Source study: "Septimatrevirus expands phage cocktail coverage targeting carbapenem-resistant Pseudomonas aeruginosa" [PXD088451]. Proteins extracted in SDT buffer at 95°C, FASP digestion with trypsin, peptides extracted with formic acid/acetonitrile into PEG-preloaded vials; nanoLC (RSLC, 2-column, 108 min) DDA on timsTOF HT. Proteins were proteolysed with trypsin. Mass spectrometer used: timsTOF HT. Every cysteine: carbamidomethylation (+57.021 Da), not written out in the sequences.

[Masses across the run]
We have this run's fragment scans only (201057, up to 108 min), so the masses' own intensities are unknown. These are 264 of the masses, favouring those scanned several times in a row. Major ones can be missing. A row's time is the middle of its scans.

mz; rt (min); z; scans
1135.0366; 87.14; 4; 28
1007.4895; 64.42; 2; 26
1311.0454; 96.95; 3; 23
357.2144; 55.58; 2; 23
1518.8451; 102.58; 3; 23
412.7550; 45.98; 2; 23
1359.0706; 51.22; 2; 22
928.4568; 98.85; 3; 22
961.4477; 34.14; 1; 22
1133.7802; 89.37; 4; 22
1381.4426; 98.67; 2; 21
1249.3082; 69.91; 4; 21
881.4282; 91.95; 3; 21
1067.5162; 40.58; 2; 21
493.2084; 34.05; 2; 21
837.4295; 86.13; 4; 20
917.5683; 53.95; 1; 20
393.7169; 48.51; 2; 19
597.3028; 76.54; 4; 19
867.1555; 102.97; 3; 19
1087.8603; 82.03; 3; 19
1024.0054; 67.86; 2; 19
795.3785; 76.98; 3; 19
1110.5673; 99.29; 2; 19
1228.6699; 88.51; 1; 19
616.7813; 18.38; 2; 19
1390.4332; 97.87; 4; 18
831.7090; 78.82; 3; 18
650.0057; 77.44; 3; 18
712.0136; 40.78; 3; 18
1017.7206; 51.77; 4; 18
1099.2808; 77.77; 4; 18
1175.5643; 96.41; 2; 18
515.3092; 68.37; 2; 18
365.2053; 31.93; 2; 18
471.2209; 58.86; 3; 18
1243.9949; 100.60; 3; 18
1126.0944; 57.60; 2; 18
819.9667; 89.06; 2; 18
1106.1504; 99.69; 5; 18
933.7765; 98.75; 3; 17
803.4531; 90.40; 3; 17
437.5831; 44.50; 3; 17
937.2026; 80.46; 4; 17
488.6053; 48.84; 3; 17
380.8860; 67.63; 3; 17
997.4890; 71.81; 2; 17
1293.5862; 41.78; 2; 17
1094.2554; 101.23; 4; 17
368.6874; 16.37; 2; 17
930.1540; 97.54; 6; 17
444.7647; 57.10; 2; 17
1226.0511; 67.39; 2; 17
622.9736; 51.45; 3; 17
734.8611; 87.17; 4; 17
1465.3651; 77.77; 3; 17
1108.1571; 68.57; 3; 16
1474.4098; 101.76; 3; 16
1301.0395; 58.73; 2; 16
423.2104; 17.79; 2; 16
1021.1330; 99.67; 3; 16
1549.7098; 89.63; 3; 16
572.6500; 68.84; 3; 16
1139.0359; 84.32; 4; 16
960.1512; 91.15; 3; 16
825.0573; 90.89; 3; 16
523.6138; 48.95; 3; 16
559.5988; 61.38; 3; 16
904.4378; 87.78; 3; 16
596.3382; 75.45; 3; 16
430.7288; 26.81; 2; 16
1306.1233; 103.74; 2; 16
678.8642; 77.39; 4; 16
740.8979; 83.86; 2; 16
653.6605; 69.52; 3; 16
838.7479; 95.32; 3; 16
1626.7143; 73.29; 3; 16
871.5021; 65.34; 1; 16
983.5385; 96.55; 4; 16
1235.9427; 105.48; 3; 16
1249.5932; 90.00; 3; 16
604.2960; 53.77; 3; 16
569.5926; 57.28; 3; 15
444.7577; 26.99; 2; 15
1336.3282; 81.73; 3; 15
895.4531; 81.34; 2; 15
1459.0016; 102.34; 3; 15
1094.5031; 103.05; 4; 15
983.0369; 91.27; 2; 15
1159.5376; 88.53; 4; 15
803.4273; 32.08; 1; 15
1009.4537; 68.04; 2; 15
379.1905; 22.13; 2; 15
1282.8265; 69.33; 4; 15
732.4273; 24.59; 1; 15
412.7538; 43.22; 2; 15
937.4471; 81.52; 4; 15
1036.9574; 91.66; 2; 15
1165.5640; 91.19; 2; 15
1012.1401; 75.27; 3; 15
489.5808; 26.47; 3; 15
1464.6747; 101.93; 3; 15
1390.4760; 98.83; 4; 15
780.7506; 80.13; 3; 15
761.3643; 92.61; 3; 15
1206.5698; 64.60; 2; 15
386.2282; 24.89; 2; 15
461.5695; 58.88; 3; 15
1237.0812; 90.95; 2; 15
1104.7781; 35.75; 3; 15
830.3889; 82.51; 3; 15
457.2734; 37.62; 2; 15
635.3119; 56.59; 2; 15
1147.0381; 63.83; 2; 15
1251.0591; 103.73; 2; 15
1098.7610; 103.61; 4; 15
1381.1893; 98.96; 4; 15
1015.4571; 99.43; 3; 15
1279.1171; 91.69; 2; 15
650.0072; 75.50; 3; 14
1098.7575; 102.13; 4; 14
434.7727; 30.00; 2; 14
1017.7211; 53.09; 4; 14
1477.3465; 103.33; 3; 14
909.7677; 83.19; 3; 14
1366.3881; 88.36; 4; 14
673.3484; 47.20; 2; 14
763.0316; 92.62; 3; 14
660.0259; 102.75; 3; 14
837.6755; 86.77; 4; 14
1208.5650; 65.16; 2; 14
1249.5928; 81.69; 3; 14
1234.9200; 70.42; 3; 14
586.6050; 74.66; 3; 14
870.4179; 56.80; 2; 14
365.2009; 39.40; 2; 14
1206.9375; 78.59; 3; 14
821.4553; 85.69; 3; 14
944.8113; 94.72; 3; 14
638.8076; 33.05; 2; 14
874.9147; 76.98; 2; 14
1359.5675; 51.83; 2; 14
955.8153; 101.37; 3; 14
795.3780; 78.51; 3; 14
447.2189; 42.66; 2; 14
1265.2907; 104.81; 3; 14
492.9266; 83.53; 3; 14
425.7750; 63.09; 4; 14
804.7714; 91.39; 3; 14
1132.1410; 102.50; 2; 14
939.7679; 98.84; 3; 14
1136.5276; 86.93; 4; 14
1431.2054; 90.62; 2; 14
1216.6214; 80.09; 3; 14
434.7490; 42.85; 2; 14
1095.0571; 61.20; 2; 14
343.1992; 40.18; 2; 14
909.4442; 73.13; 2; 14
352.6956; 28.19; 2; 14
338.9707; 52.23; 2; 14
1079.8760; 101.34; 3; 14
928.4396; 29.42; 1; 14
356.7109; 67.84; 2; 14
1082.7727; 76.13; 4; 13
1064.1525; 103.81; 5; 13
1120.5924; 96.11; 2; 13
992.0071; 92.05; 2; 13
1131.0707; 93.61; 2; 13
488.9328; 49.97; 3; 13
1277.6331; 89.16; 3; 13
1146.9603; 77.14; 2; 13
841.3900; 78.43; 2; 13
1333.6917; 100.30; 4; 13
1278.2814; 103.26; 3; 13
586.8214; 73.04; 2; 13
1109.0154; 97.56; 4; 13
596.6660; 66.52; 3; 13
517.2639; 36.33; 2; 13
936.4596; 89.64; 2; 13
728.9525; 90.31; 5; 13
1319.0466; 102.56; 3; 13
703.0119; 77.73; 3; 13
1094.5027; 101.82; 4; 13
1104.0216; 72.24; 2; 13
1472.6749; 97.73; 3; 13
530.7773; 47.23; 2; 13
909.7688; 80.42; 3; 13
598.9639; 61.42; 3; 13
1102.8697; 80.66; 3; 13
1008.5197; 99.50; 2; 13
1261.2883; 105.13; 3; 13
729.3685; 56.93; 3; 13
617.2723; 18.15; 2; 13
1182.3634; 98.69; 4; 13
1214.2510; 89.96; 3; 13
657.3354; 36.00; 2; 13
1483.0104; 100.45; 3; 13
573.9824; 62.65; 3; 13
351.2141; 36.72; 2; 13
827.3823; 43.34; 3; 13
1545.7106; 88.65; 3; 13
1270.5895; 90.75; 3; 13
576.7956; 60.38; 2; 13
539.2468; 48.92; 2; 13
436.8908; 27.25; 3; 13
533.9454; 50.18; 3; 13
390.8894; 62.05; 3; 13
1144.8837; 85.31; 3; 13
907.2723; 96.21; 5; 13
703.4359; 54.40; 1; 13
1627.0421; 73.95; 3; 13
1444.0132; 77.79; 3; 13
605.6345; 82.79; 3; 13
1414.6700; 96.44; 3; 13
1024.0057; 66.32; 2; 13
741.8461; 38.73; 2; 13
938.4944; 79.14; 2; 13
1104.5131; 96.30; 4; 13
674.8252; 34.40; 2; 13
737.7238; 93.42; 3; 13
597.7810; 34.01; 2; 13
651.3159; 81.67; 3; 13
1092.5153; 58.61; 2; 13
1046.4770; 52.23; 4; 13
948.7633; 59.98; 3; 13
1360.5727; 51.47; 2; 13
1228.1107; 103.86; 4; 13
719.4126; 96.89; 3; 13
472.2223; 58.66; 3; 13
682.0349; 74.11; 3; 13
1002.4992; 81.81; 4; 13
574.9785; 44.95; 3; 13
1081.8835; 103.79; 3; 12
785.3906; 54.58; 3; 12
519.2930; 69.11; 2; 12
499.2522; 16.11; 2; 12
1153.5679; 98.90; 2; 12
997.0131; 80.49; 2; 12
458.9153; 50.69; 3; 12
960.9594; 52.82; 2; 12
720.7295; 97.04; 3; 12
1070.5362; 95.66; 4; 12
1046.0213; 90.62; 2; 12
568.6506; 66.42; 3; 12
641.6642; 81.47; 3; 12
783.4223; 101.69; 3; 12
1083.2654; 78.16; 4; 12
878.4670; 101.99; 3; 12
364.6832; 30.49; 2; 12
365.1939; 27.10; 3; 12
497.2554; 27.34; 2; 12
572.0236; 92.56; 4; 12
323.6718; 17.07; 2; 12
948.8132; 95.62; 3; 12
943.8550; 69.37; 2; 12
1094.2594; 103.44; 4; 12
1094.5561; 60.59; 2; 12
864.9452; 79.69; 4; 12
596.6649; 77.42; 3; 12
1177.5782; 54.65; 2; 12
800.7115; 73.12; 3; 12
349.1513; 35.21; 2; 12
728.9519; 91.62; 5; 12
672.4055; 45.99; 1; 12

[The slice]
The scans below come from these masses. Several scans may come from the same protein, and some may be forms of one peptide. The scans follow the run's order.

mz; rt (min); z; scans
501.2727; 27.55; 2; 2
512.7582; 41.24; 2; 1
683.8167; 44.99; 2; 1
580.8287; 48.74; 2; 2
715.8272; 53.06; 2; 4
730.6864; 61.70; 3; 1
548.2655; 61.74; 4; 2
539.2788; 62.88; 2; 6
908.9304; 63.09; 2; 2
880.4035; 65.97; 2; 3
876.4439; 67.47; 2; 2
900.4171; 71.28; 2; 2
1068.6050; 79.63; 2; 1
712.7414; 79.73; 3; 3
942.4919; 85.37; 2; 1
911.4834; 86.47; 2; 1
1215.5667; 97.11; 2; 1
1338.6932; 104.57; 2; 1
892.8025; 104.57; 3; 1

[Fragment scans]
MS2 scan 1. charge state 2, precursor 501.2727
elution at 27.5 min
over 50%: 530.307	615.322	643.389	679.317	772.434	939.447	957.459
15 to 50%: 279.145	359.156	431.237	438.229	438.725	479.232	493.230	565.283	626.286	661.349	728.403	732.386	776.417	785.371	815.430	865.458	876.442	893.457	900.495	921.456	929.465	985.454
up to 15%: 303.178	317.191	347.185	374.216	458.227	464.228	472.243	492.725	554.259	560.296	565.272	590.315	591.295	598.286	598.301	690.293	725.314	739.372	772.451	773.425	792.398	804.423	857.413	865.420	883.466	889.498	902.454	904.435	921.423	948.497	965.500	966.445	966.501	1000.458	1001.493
Peak annotations: {"303.18": "y2 +QR", "431.24": "y3 +Q", "530.31": "y4 +V", "643.39": "y5 +L", "772.43": "y6 +E", "900.50": "y7 +Q", "359.16": "b3 +TQE", "472.24": "b4 +L", "883.47": "y7-NH3"}
Candidate: TQELVQQR
Est. probability: 99%
Alternative assignments: none

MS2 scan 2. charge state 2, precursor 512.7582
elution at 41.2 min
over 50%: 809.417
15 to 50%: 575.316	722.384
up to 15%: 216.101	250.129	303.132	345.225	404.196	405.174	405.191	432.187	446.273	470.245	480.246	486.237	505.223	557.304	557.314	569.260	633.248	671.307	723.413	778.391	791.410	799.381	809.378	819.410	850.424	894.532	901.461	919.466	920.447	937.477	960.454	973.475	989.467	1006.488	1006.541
Peak annotations: {"345.23": "y3 +GLR", "446.27": "y4 +T", "575.32": "y5 +E", "722.38": "y6 +F", "809.42": "y7 +S", "937.48": "y8 +Q", "216.10": "b2 +SQ", "303.13": "b3 +S", "557.30": "y5-H2O", "791.41": "y7-H2O", "919.47": "y8-H2O", "920.45": "y8-NH3", "432.19": "b4-H2O"}
Candidate: SQSFETGLR
Est. probability: 99%
Alternative assignments: none

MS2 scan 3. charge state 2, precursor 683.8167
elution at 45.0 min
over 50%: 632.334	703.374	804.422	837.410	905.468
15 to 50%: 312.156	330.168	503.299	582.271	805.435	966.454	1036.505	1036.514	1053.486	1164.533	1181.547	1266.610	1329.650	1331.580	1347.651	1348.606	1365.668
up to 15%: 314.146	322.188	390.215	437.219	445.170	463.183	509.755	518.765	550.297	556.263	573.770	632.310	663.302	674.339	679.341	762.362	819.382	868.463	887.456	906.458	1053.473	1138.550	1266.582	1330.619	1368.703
Peak annotations: {"322.19": "y2 +FR", "437.22": "y3 +D", "550.30": "y4 +I", "679.34": "y5 +E", "837.41": "y7 +GT", "966.45": "y8 +E", "1053.49": "y9 +S", "1181.55": "y10 +Q", "314.15": "b3 +GQQ", "582.27": "y10-H2O^2+"}
Candidate: GQQSEGTEIDFR
Est. probability: 99%
Alternative assignments: none
Probably co-isolated: VTEMTTAELQSR [z=2] - b3 330.17, y5 632.33, b6 663.30, y6 703.37, y7 804.42, y8 905.47, y9 1036.51

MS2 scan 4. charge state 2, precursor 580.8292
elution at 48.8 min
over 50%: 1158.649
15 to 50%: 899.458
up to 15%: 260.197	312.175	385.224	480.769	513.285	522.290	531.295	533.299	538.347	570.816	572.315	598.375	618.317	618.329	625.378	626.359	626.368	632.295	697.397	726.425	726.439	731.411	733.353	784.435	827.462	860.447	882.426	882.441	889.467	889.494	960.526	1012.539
Peak annotations: {"260.20": "y2 +LK", "533.30": "y5 +ASD", "889.47": "y8 +DQL", "385.22": "b3 +RLD", "513.29": "b4 +Q", "626.36": "b5 +L", "697.40": "b6 +A", "784.44": "b7 +S", "899.46": "b8 +D", "1012.54": "b9 +L", "882.43": "b8-NH3", "570.82": "p-H2O^2+", "1158.65": "p"}
Candidate: RLDQLASDLK with an M+2 precursor
Est. probability: 99%
Alternative assignments: none

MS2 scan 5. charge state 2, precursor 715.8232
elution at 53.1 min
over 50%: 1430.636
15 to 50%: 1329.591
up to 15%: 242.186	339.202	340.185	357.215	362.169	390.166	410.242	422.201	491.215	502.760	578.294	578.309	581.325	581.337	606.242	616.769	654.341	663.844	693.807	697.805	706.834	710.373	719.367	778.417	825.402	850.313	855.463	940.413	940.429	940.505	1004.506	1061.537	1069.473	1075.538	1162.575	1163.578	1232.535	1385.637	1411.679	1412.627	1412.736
Peak annotations: {"581.33": "y5", "710.37": "y6 +E", "825.40": "y7 +D", "940.43": "y8 +D", "1069.47": "y9 +E", "1232.54": "y10 +Y", "616.77": "y10^2+", "1329.59": "y11 +P", "362.17": "b3 +TPY", "491.22": "b4 +E", "606.24": "b5 +D", "850.31": "b7 +DE", "242.19": "y2-H2O", "1430.64": "p", "390.17": "internal PYE"}
Candidate: TPYEDDEFSSLK
Est. probability: 99%
Alternative assignments: none

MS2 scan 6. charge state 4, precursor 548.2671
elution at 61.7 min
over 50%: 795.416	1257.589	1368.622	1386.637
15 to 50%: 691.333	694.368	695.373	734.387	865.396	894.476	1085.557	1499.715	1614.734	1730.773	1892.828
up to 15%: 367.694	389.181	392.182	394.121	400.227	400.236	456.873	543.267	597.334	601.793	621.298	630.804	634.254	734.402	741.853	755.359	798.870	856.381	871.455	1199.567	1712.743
Peak annotations: {"597.33": "y4", "734.39": "y5 +H", "367.69": "y5^2+", "871.46": "y6 +H", "1085.56": "y8 +DV", "543.27": "y8^2+", "1257.59": "y10 +GD", "1386.64": "y11 +E", "1499.72": "y12 +L", "1614.73": "y13 +D", "865.40": "y14^2+ +D", "1892.83": "y15 +Y", "691.33": "b6", "1368.62": "y11-H2O", "741.85": "y12-NH3^2+", "798.87": "y13-H2O^2+", "1712.74": "y14-NH3", "856.38": "y14-H2O^2+", "392.18": "internal IYD"}
Candidate: ALIYDDLEGDDVHHWVHR
Est. probability: 99%
Alternative assignments: none

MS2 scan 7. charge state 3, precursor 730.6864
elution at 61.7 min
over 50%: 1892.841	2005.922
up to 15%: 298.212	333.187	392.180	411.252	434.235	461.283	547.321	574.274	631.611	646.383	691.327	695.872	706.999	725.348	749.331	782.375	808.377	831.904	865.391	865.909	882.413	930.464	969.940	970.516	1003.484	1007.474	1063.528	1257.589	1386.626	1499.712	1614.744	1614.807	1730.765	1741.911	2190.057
The same neutral mass as scan 6, at another charge and at about the same time. Recurring here: that scan's b6, y10, y11, y12, y13, y14^2+ and y15.
Peak annotations: {"411.25": "y3 +VHR", "970.52": "y7", "1257.59": "y10 +GDD", "1386.63": "y11 +E", "1499.71": "y12 +L", "1614.74": "y13 +D", "865.39": "y14^2+ +D", "1892.84": "y15 +Y", "2005.92": "y16 +I", "298.21": "b3 +ALI", "461.28": "b4 +Y", "691.33": "b6 +DD", "392.18": "internal IYD"}
Candidate: ALIYDDLEGDDVHHWVHR
Est. probability: 99%
Alternative assignments: none

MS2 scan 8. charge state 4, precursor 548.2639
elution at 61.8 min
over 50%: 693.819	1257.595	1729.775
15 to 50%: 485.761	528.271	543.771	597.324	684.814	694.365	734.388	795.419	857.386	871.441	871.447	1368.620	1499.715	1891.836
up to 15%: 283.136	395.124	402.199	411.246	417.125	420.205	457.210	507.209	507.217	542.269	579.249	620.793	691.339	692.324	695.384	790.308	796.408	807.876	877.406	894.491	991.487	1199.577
The same neutral mass as scan 7, at another charge and at about the same time. Shared peaks include that scan's b6, y3, y10 and y12.
Peak annotations: {"411.25": "y3 +VHR", "597.32": "y4 +W", "734.39": "y5 +H", "871.44": "y6 +H", "485.76": "y7^2+ +V", "1257.60": "y10 +GDD", "693.82": "y11^2+ +E", "1499.72": "y12 +L", "807.88": "y13^2+ +D", "1729.78": "y14 +D", "691.34": "b6", "620.79": "y10-NH3^2+", "1368.62": "y11-H2O", "684.81": "y11-H2O^2+", "543.77": "p-H2O^4+", "417.13": "internal EGDD", "507.21": "internal IYDD"}
Candidate: ALIYDDLEGDDVHHWVHR
Est. probability: 99%
Alternative assignments: none

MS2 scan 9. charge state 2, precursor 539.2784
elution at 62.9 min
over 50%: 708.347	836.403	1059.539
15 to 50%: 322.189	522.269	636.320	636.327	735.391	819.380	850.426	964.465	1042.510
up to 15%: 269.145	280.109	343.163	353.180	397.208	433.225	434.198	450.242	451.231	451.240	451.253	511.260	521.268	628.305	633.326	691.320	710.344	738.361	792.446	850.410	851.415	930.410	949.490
Peak annotations: {"322.19": "y2 +FR", "450.24": "y3 +Q", "636.33": "y4 +W", "735.39": "y5 +V", "850.43": "y6 +D", "964.47": "y7 +N", "343.16": "b3 +IND", "628.31": "b5 +VW", "433.23": "y3-NH3", "738.36": "b6-H2O"}
Candidate: INDVWQFR
Est. probability: 98%
Alternative assignments: none
Probably co-isolated: QLQWAEFR [z=2] - y3 451.23, y4 522.27, y5 708.35, y6 836.40, y7 949.49

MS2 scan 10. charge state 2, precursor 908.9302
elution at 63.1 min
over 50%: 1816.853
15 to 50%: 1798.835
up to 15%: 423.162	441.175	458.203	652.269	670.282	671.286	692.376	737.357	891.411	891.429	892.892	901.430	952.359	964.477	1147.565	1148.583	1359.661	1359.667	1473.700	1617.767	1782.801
Peak annotations: {"692.38": "y5", "1359.66": "y12", "1473.70": "y13 +N", "737.36": "y13^2+", "1617.77": "y15 +GS", "458.20": "b5", "670.28": "b7 +PD", "441.18": "b5-NH3", "652.27": "b7-H2O", "952.36": "b10-NH3", "1816.85": "p"}
Candidate: QAGSNPDPDSGVEQIFR
Est. probability: 90%
Alternative assignments: none

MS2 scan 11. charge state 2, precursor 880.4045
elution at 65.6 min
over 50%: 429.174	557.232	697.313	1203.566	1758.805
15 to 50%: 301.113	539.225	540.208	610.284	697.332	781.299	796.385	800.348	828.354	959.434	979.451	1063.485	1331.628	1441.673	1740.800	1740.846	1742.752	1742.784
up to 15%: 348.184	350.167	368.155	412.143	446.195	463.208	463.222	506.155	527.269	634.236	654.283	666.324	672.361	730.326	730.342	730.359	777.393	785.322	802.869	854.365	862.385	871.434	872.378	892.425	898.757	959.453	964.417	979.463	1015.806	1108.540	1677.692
Peak annotations: {"348.18": "y4", "463.22": "y5 +D", "610.28": "y6 +F", "697.31": "y7 +S", "796.39": "y8 +V", "959.45": "y9 +Y", "1203.57": "y11 +PF", "1331.63": "y12 +Q", "666.32": "y12^2+", "730.34": "y13^2+ +Q", "301.11": "b3 +DGQ", "429.17": "b4 +Q", "557.23": "b5 +Q", "654.28": "b6 +P", "964.42": "b8 +FY", "1063.49": "b9 +V", "446.20": "y5-NH3", "1441.67": "y13-H2O", "412.14": "b4-NH3", "539.23": "b5-H2O", "540.21": "b5-NH3"}
Candidate: DGQQQPFYVSFDGSGK
Est. probability: 99%
Alternative assignments: none

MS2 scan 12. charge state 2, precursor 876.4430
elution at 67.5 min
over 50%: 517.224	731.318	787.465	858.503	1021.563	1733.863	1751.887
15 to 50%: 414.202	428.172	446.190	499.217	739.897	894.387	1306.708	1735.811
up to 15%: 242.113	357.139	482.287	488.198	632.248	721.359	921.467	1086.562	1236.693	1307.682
Peak annotations: {"787.47": "y7", "858.50": "y8 +A", "1021.56": "y9 +Y", "1306.71": "y12 +ADV", "739.90": "y14^2+ +TA", "446.19": "b5", "517.22": "b6 +A", "632.25": "b7 +D", "731.32": "b8 +V", "894.39": "b9 +Y", "357.14": "b4-H2O", "428.17": "b5-H2O", "499.22": "b6-H2O", "1751.89": "p"}
Candidate: SDATAADVYANTQAILK
Est. probability: 90%
Alternative assignments: none

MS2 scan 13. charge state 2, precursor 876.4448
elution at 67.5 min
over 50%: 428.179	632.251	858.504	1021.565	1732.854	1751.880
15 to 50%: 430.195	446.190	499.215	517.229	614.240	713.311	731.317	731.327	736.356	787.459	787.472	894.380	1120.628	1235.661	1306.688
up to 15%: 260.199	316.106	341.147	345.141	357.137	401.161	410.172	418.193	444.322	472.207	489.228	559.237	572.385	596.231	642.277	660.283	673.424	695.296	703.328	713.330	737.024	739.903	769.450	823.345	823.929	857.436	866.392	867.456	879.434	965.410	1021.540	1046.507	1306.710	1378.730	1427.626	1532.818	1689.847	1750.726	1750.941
The same precursor as scan 12 and at about the same time. The peaks in common include scan 12's b7, b8, b9, y7, y8, y9, y12 and y14^2+.
Peak annotations: {"260.20": "y2 +LK", "444.32": "y4 +AI", "572.39": "y5 +Q", "673.42": "y6 +T", "787.47": "y7 +N", "858.50": "y8 +A", "1021.57": "y9 +Y", "1120.63": "y10 +V", "1235.66": "y11 +D", "1306.71": "y12 +A", "739.90": "y14^2+ +TA", "446.19": "b5", "517.23": "b6 +A", "632.25": "b7 +D", "731.32": "b8 +V", "894.38": "b9 +Y", "965.41": "b10 +A", "769.45": "y7-H2O", "1532.82": "y15-NH3", "823.93": "y16-H2O^2+", "357.14": "b4-H2O", "428.18": "b5-H2O", "499.22": "b6-H2O", "614.24": "b7-H2O", "713.31": "b8-H2O", "418.19": "a5", "489.23": "a6", "703.33": "a8", "866.39": "a9", "867.46": "p-H2O^2+", "1751.88": "p"}
Candidate: SDATAADVYANTQAILK
Est. probability: 99%
Alternative assignments: none

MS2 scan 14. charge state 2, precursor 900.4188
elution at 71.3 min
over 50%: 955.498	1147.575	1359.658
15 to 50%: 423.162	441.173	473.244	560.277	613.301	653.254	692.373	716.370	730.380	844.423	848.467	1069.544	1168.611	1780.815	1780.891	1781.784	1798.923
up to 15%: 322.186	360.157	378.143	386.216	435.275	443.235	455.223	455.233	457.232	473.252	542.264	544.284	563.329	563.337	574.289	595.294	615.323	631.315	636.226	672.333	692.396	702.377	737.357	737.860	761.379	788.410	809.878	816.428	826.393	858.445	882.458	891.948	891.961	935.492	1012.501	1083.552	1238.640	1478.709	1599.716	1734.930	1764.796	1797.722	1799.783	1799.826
Compared with scan 10, the neutral mass is about 17.02 Da lighter. The peaks in common include scan 10's y5, y12 and y13^2+. Shifted by that mass: that scan's b5 to 441.17, b7 to 653.25.
Peak annotations: {"322.19": "y2 +FR", "435.28": "y3 +I", "563.33": "y4 +Q", "692.37": "y5 +E", "848.47": "y7 +GV", "935.49": "y8 +S", "1147.58": "y10 +PD", "574.29": "y10^2+", "1359.66": "y12 +PD", "737.36": "y13^2+ +N", "441.17": "b5", "653.25": "b7 +PD", "1599.72": "y15-H2O", "423.16": "b5-H2O", "636.23": "b7-NH3", "1799.83": "p", "737.86": "y13^2+ isotope"}
Candidate: [Gln->pyro-Glu]-QAGSNPDPDSGVEQIFR
Est. probability: 99%
Alternative assignments: none

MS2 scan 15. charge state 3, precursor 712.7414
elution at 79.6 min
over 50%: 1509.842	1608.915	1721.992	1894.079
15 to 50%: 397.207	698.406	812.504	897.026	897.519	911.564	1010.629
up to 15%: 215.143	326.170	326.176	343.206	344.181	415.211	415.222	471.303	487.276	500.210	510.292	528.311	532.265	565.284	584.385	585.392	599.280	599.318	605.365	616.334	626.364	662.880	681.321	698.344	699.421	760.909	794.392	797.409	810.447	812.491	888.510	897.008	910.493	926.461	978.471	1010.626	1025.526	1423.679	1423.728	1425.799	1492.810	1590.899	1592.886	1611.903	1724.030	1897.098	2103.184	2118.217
Peak annotations: {"471.30": "y4", "584.39": "y5 +I", "699.42": "y6 +D", "812.50": "y7 +L", "911.56": "y8 +V", "1010.63": "y9 +V", "605.37": "y11^2+ +QA", "662.88": "y12^2+ +D", "698.41": "y13^2+ +A", "1509.84": "y14 +N", "1608.92": "y15 +V", "1721.99": "y16 +L", "897.03": "y17^2+ +A", "1894.08": "y18 +T", "344.18": "b3 +ELT", "415.22": "b4 +A", "528.31": "b5 +L", "1492.81": "y14-NH3", "1590.90": "y15-H2O", "888.51": "y17-NH3^2+", "326.17": "b3-H2O", "397.21": "b4-H2O", "510.29": "b5-H2O", "215.14": "a2"}
Candidate: ELTALVNADQAVVLDIRPAK
Est. probability: 99%
Alternative assignments: none

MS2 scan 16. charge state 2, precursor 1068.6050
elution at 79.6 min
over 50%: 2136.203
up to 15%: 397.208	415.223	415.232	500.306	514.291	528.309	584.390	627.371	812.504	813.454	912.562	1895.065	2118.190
Same neutral mass as scan 15, at another charge and at about the same time. The peaks in common include scan 15's b4, b5, y5 and y7.
Peak annotations: {"584.39": "y5", "812.50": "y7 +LD", "415.22": "b4", "528.31": "b5 +L", "627.37": "b6 +V", "397.21": "b4-H2O", "2136.20": "p"}
Candidate: ELTALVNADQAVVLDIRPAK
Est. probability: 90%
Alternative assignments: none

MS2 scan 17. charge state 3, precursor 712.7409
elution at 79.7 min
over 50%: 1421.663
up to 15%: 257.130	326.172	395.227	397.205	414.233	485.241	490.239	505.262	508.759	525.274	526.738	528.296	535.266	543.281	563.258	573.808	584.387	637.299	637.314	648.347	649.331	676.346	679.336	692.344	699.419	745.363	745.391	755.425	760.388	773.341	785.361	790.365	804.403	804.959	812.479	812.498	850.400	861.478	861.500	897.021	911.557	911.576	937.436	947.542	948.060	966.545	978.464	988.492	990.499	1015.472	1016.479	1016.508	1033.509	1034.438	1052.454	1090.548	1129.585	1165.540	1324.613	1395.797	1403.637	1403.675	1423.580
Same precursor as scan 15 and at about the same time. Shared peaks include that scan's y5, y6, y7, y8 and y17^2+.
Peak annotations: {"584.39": "y5", "699.42": "y6 +D", "812.50": "y7 +L", "911.58": "y8 +V", "1395.80": "y13", "755.43": "y14^2+ +N", "804.96": "y15^2+ +V", "861.50": "y16^2+ +L", "897.02": "y17^2+ +A", "947.54": "y18^2+ +T", "528.30": "b5", "326.17": "b3-H2O", "397.21": "b4-H2O"}
Candidate: ELTALVNADQAVVLDIRPAK
Est. probability: 99%
Alternative assignments: none

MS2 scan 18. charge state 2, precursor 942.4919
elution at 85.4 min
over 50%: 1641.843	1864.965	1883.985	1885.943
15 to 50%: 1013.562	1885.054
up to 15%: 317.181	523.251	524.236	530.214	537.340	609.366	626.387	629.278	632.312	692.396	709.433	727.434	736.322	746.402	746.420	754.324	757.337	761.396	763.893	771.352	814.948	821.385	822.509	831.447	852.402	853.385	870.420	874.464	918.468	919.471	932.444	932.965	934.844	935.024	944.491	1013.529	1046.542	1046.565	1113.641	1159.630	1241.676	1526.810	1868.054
Peak annotations: {"746.40": "y6", "1013.56": "y9 +PGL", "1241.68": "y11 +EV", "1641.84": "y15", "771.35": "b7", "870.42": "b8 +V", "763.89": "y14-H2O^2+", "523.25": "b5-H2O", "524.24": "b5-NH3", "754.32": "b7-NH3", "852.40": "b8-H2O", "629.28": "internal PSDTEV"}
Candidate: QLPSDTEVPGLLEDITR with an M+1 precursor
Est. probability: 90%
Alternative assignments: none

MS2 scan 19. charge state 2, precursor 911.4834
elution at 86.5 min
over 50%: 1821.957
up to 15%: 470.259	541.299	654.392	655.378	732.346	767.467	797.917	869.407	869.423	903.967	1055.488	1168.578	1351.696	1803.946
Peak annotations: {"732.35": "y8", "869.41": "y9 +H", "1055.49": "y10 +W", "1168.58": "y11 +L", "797.92": "y15^2+", "470.26": "b4", "541.30": "b5 +A", "654.39": "b6 +I", "767.47": "b7 +L", "1821.96": "p"}
Candidate: NLLEAILWHGGEAEAAK
Est. probability: 90%
Alternative assignments: none

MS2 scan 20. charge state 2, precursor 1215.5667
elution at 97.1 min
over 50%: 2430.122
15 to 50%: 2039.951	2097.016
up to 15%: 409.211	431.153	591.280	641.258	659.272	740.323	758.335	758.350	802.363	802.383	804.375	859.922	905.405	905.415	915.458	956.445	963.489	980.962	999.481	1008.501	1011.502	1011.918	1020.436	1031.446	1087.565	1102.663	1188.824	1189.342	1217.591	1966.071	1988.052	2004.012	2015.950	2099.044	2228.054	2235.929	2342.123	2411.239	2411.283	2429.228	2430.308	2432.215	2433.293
Peak annotations: {"409.21": "y3 +FDK", "1008.50": "y10", "2097.02": "y20", "2228.05": "y21 +M", "431.15": "b4", "659.27": "b6 +LD", "758.34": "b7 +V", "905.41": "b8 +F", "1020.44": "b9 +D", "641.26": "b6-H2O", "740.32": "b7-H2O", "2430.12": "p"}
Candidate: SDMPLDVFDPAAYDASGGLVFDK
Est. probability: 90%
Alternative assignments: none

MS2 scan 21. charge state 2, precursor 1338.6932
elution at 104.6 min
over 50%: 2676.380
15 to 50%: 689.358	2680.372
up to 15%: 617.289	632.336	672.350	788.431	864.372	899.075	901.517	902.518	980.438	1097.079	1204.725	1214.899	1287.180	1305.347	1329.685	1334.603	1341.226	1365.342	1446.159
Peak annotations: {"632.34": "y6", "689.36": "y7 +G", "788.43": "y8 +V", "901.52": "y9 +L", "864.37": "b8", "1329.69": "p-H2O^2+", "2676.38": "p", "902.52": "y9 isotope"}
Candidate: SQALDGEYTLEEALAALLVGSGLEAR
Est. probability: 60%
Alternative assignments: none

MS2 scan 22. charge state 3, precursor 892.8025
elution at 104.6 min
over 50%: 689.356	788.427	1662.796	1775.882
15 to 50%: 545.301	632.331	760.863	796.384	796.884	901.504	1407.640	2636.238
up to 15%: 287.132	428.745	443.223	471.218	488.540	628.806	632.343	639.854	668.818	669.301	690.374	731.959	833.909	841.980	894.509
Peak annotations: {"545.30": "y5", "632.33": "y6 +S", "689.36": "y7 +G", "788.43": "y8 +V", "901.50": "y9 +L", "287.13": "b3 +SQA", "1407.64": "b13", "1662.80": "b16 +LAA", "1775.88": "b17 +L"}
Candidate: SQALDGEYTLEEALAALLVGSGLEAR
Est. probability: 90%
Alternative assignments: none

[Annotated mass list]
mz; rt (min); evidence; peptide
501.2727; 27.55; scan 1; TQELVQQR
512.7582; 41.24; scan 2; SQSFETGLR
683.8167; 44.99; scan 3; GQQSEGTEIDFR
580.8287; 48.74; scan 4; RLDQLASDLK with an M+2 precursor
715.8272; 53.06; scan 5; TPYEDDEFSSLK
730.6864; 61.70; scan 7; ALIYDDLEGDDVHHWVHR
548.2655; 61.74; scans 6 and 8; ALIYDDLEGDDVHHWVHR
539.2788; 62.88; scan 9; INDVWQFR
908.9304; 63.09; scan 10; QAGSNPDPDSGVEQIFR
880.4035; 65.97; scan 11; DGQQQPFYVSFDGSGK
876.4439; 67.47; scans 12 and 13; SDATAADVYANTQAILK
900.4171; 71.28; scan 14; [Gln->pyro-Glu]-QAGSNPDPDSGVEQIFR
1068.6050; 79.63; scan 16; ELTALVNADQAVVLDIRPAK
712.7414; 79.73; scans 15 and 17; ELTALVNADQAVVLDIRPAK
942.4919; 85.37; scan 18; QLPSDTEVPGLLEDITR with an M+1 precursor
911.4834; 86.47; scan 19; NLLEAILWHGGEAEAAK
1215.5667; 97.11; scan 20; SDMPLDVFDPAAYDASGGLVFDK
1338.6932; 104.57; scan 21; SQALDGEYTLEEALAALLVGSGLEAR (uncertain)
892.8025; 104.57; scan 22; SQALDGEYTLEEALAALLVGSGLEAR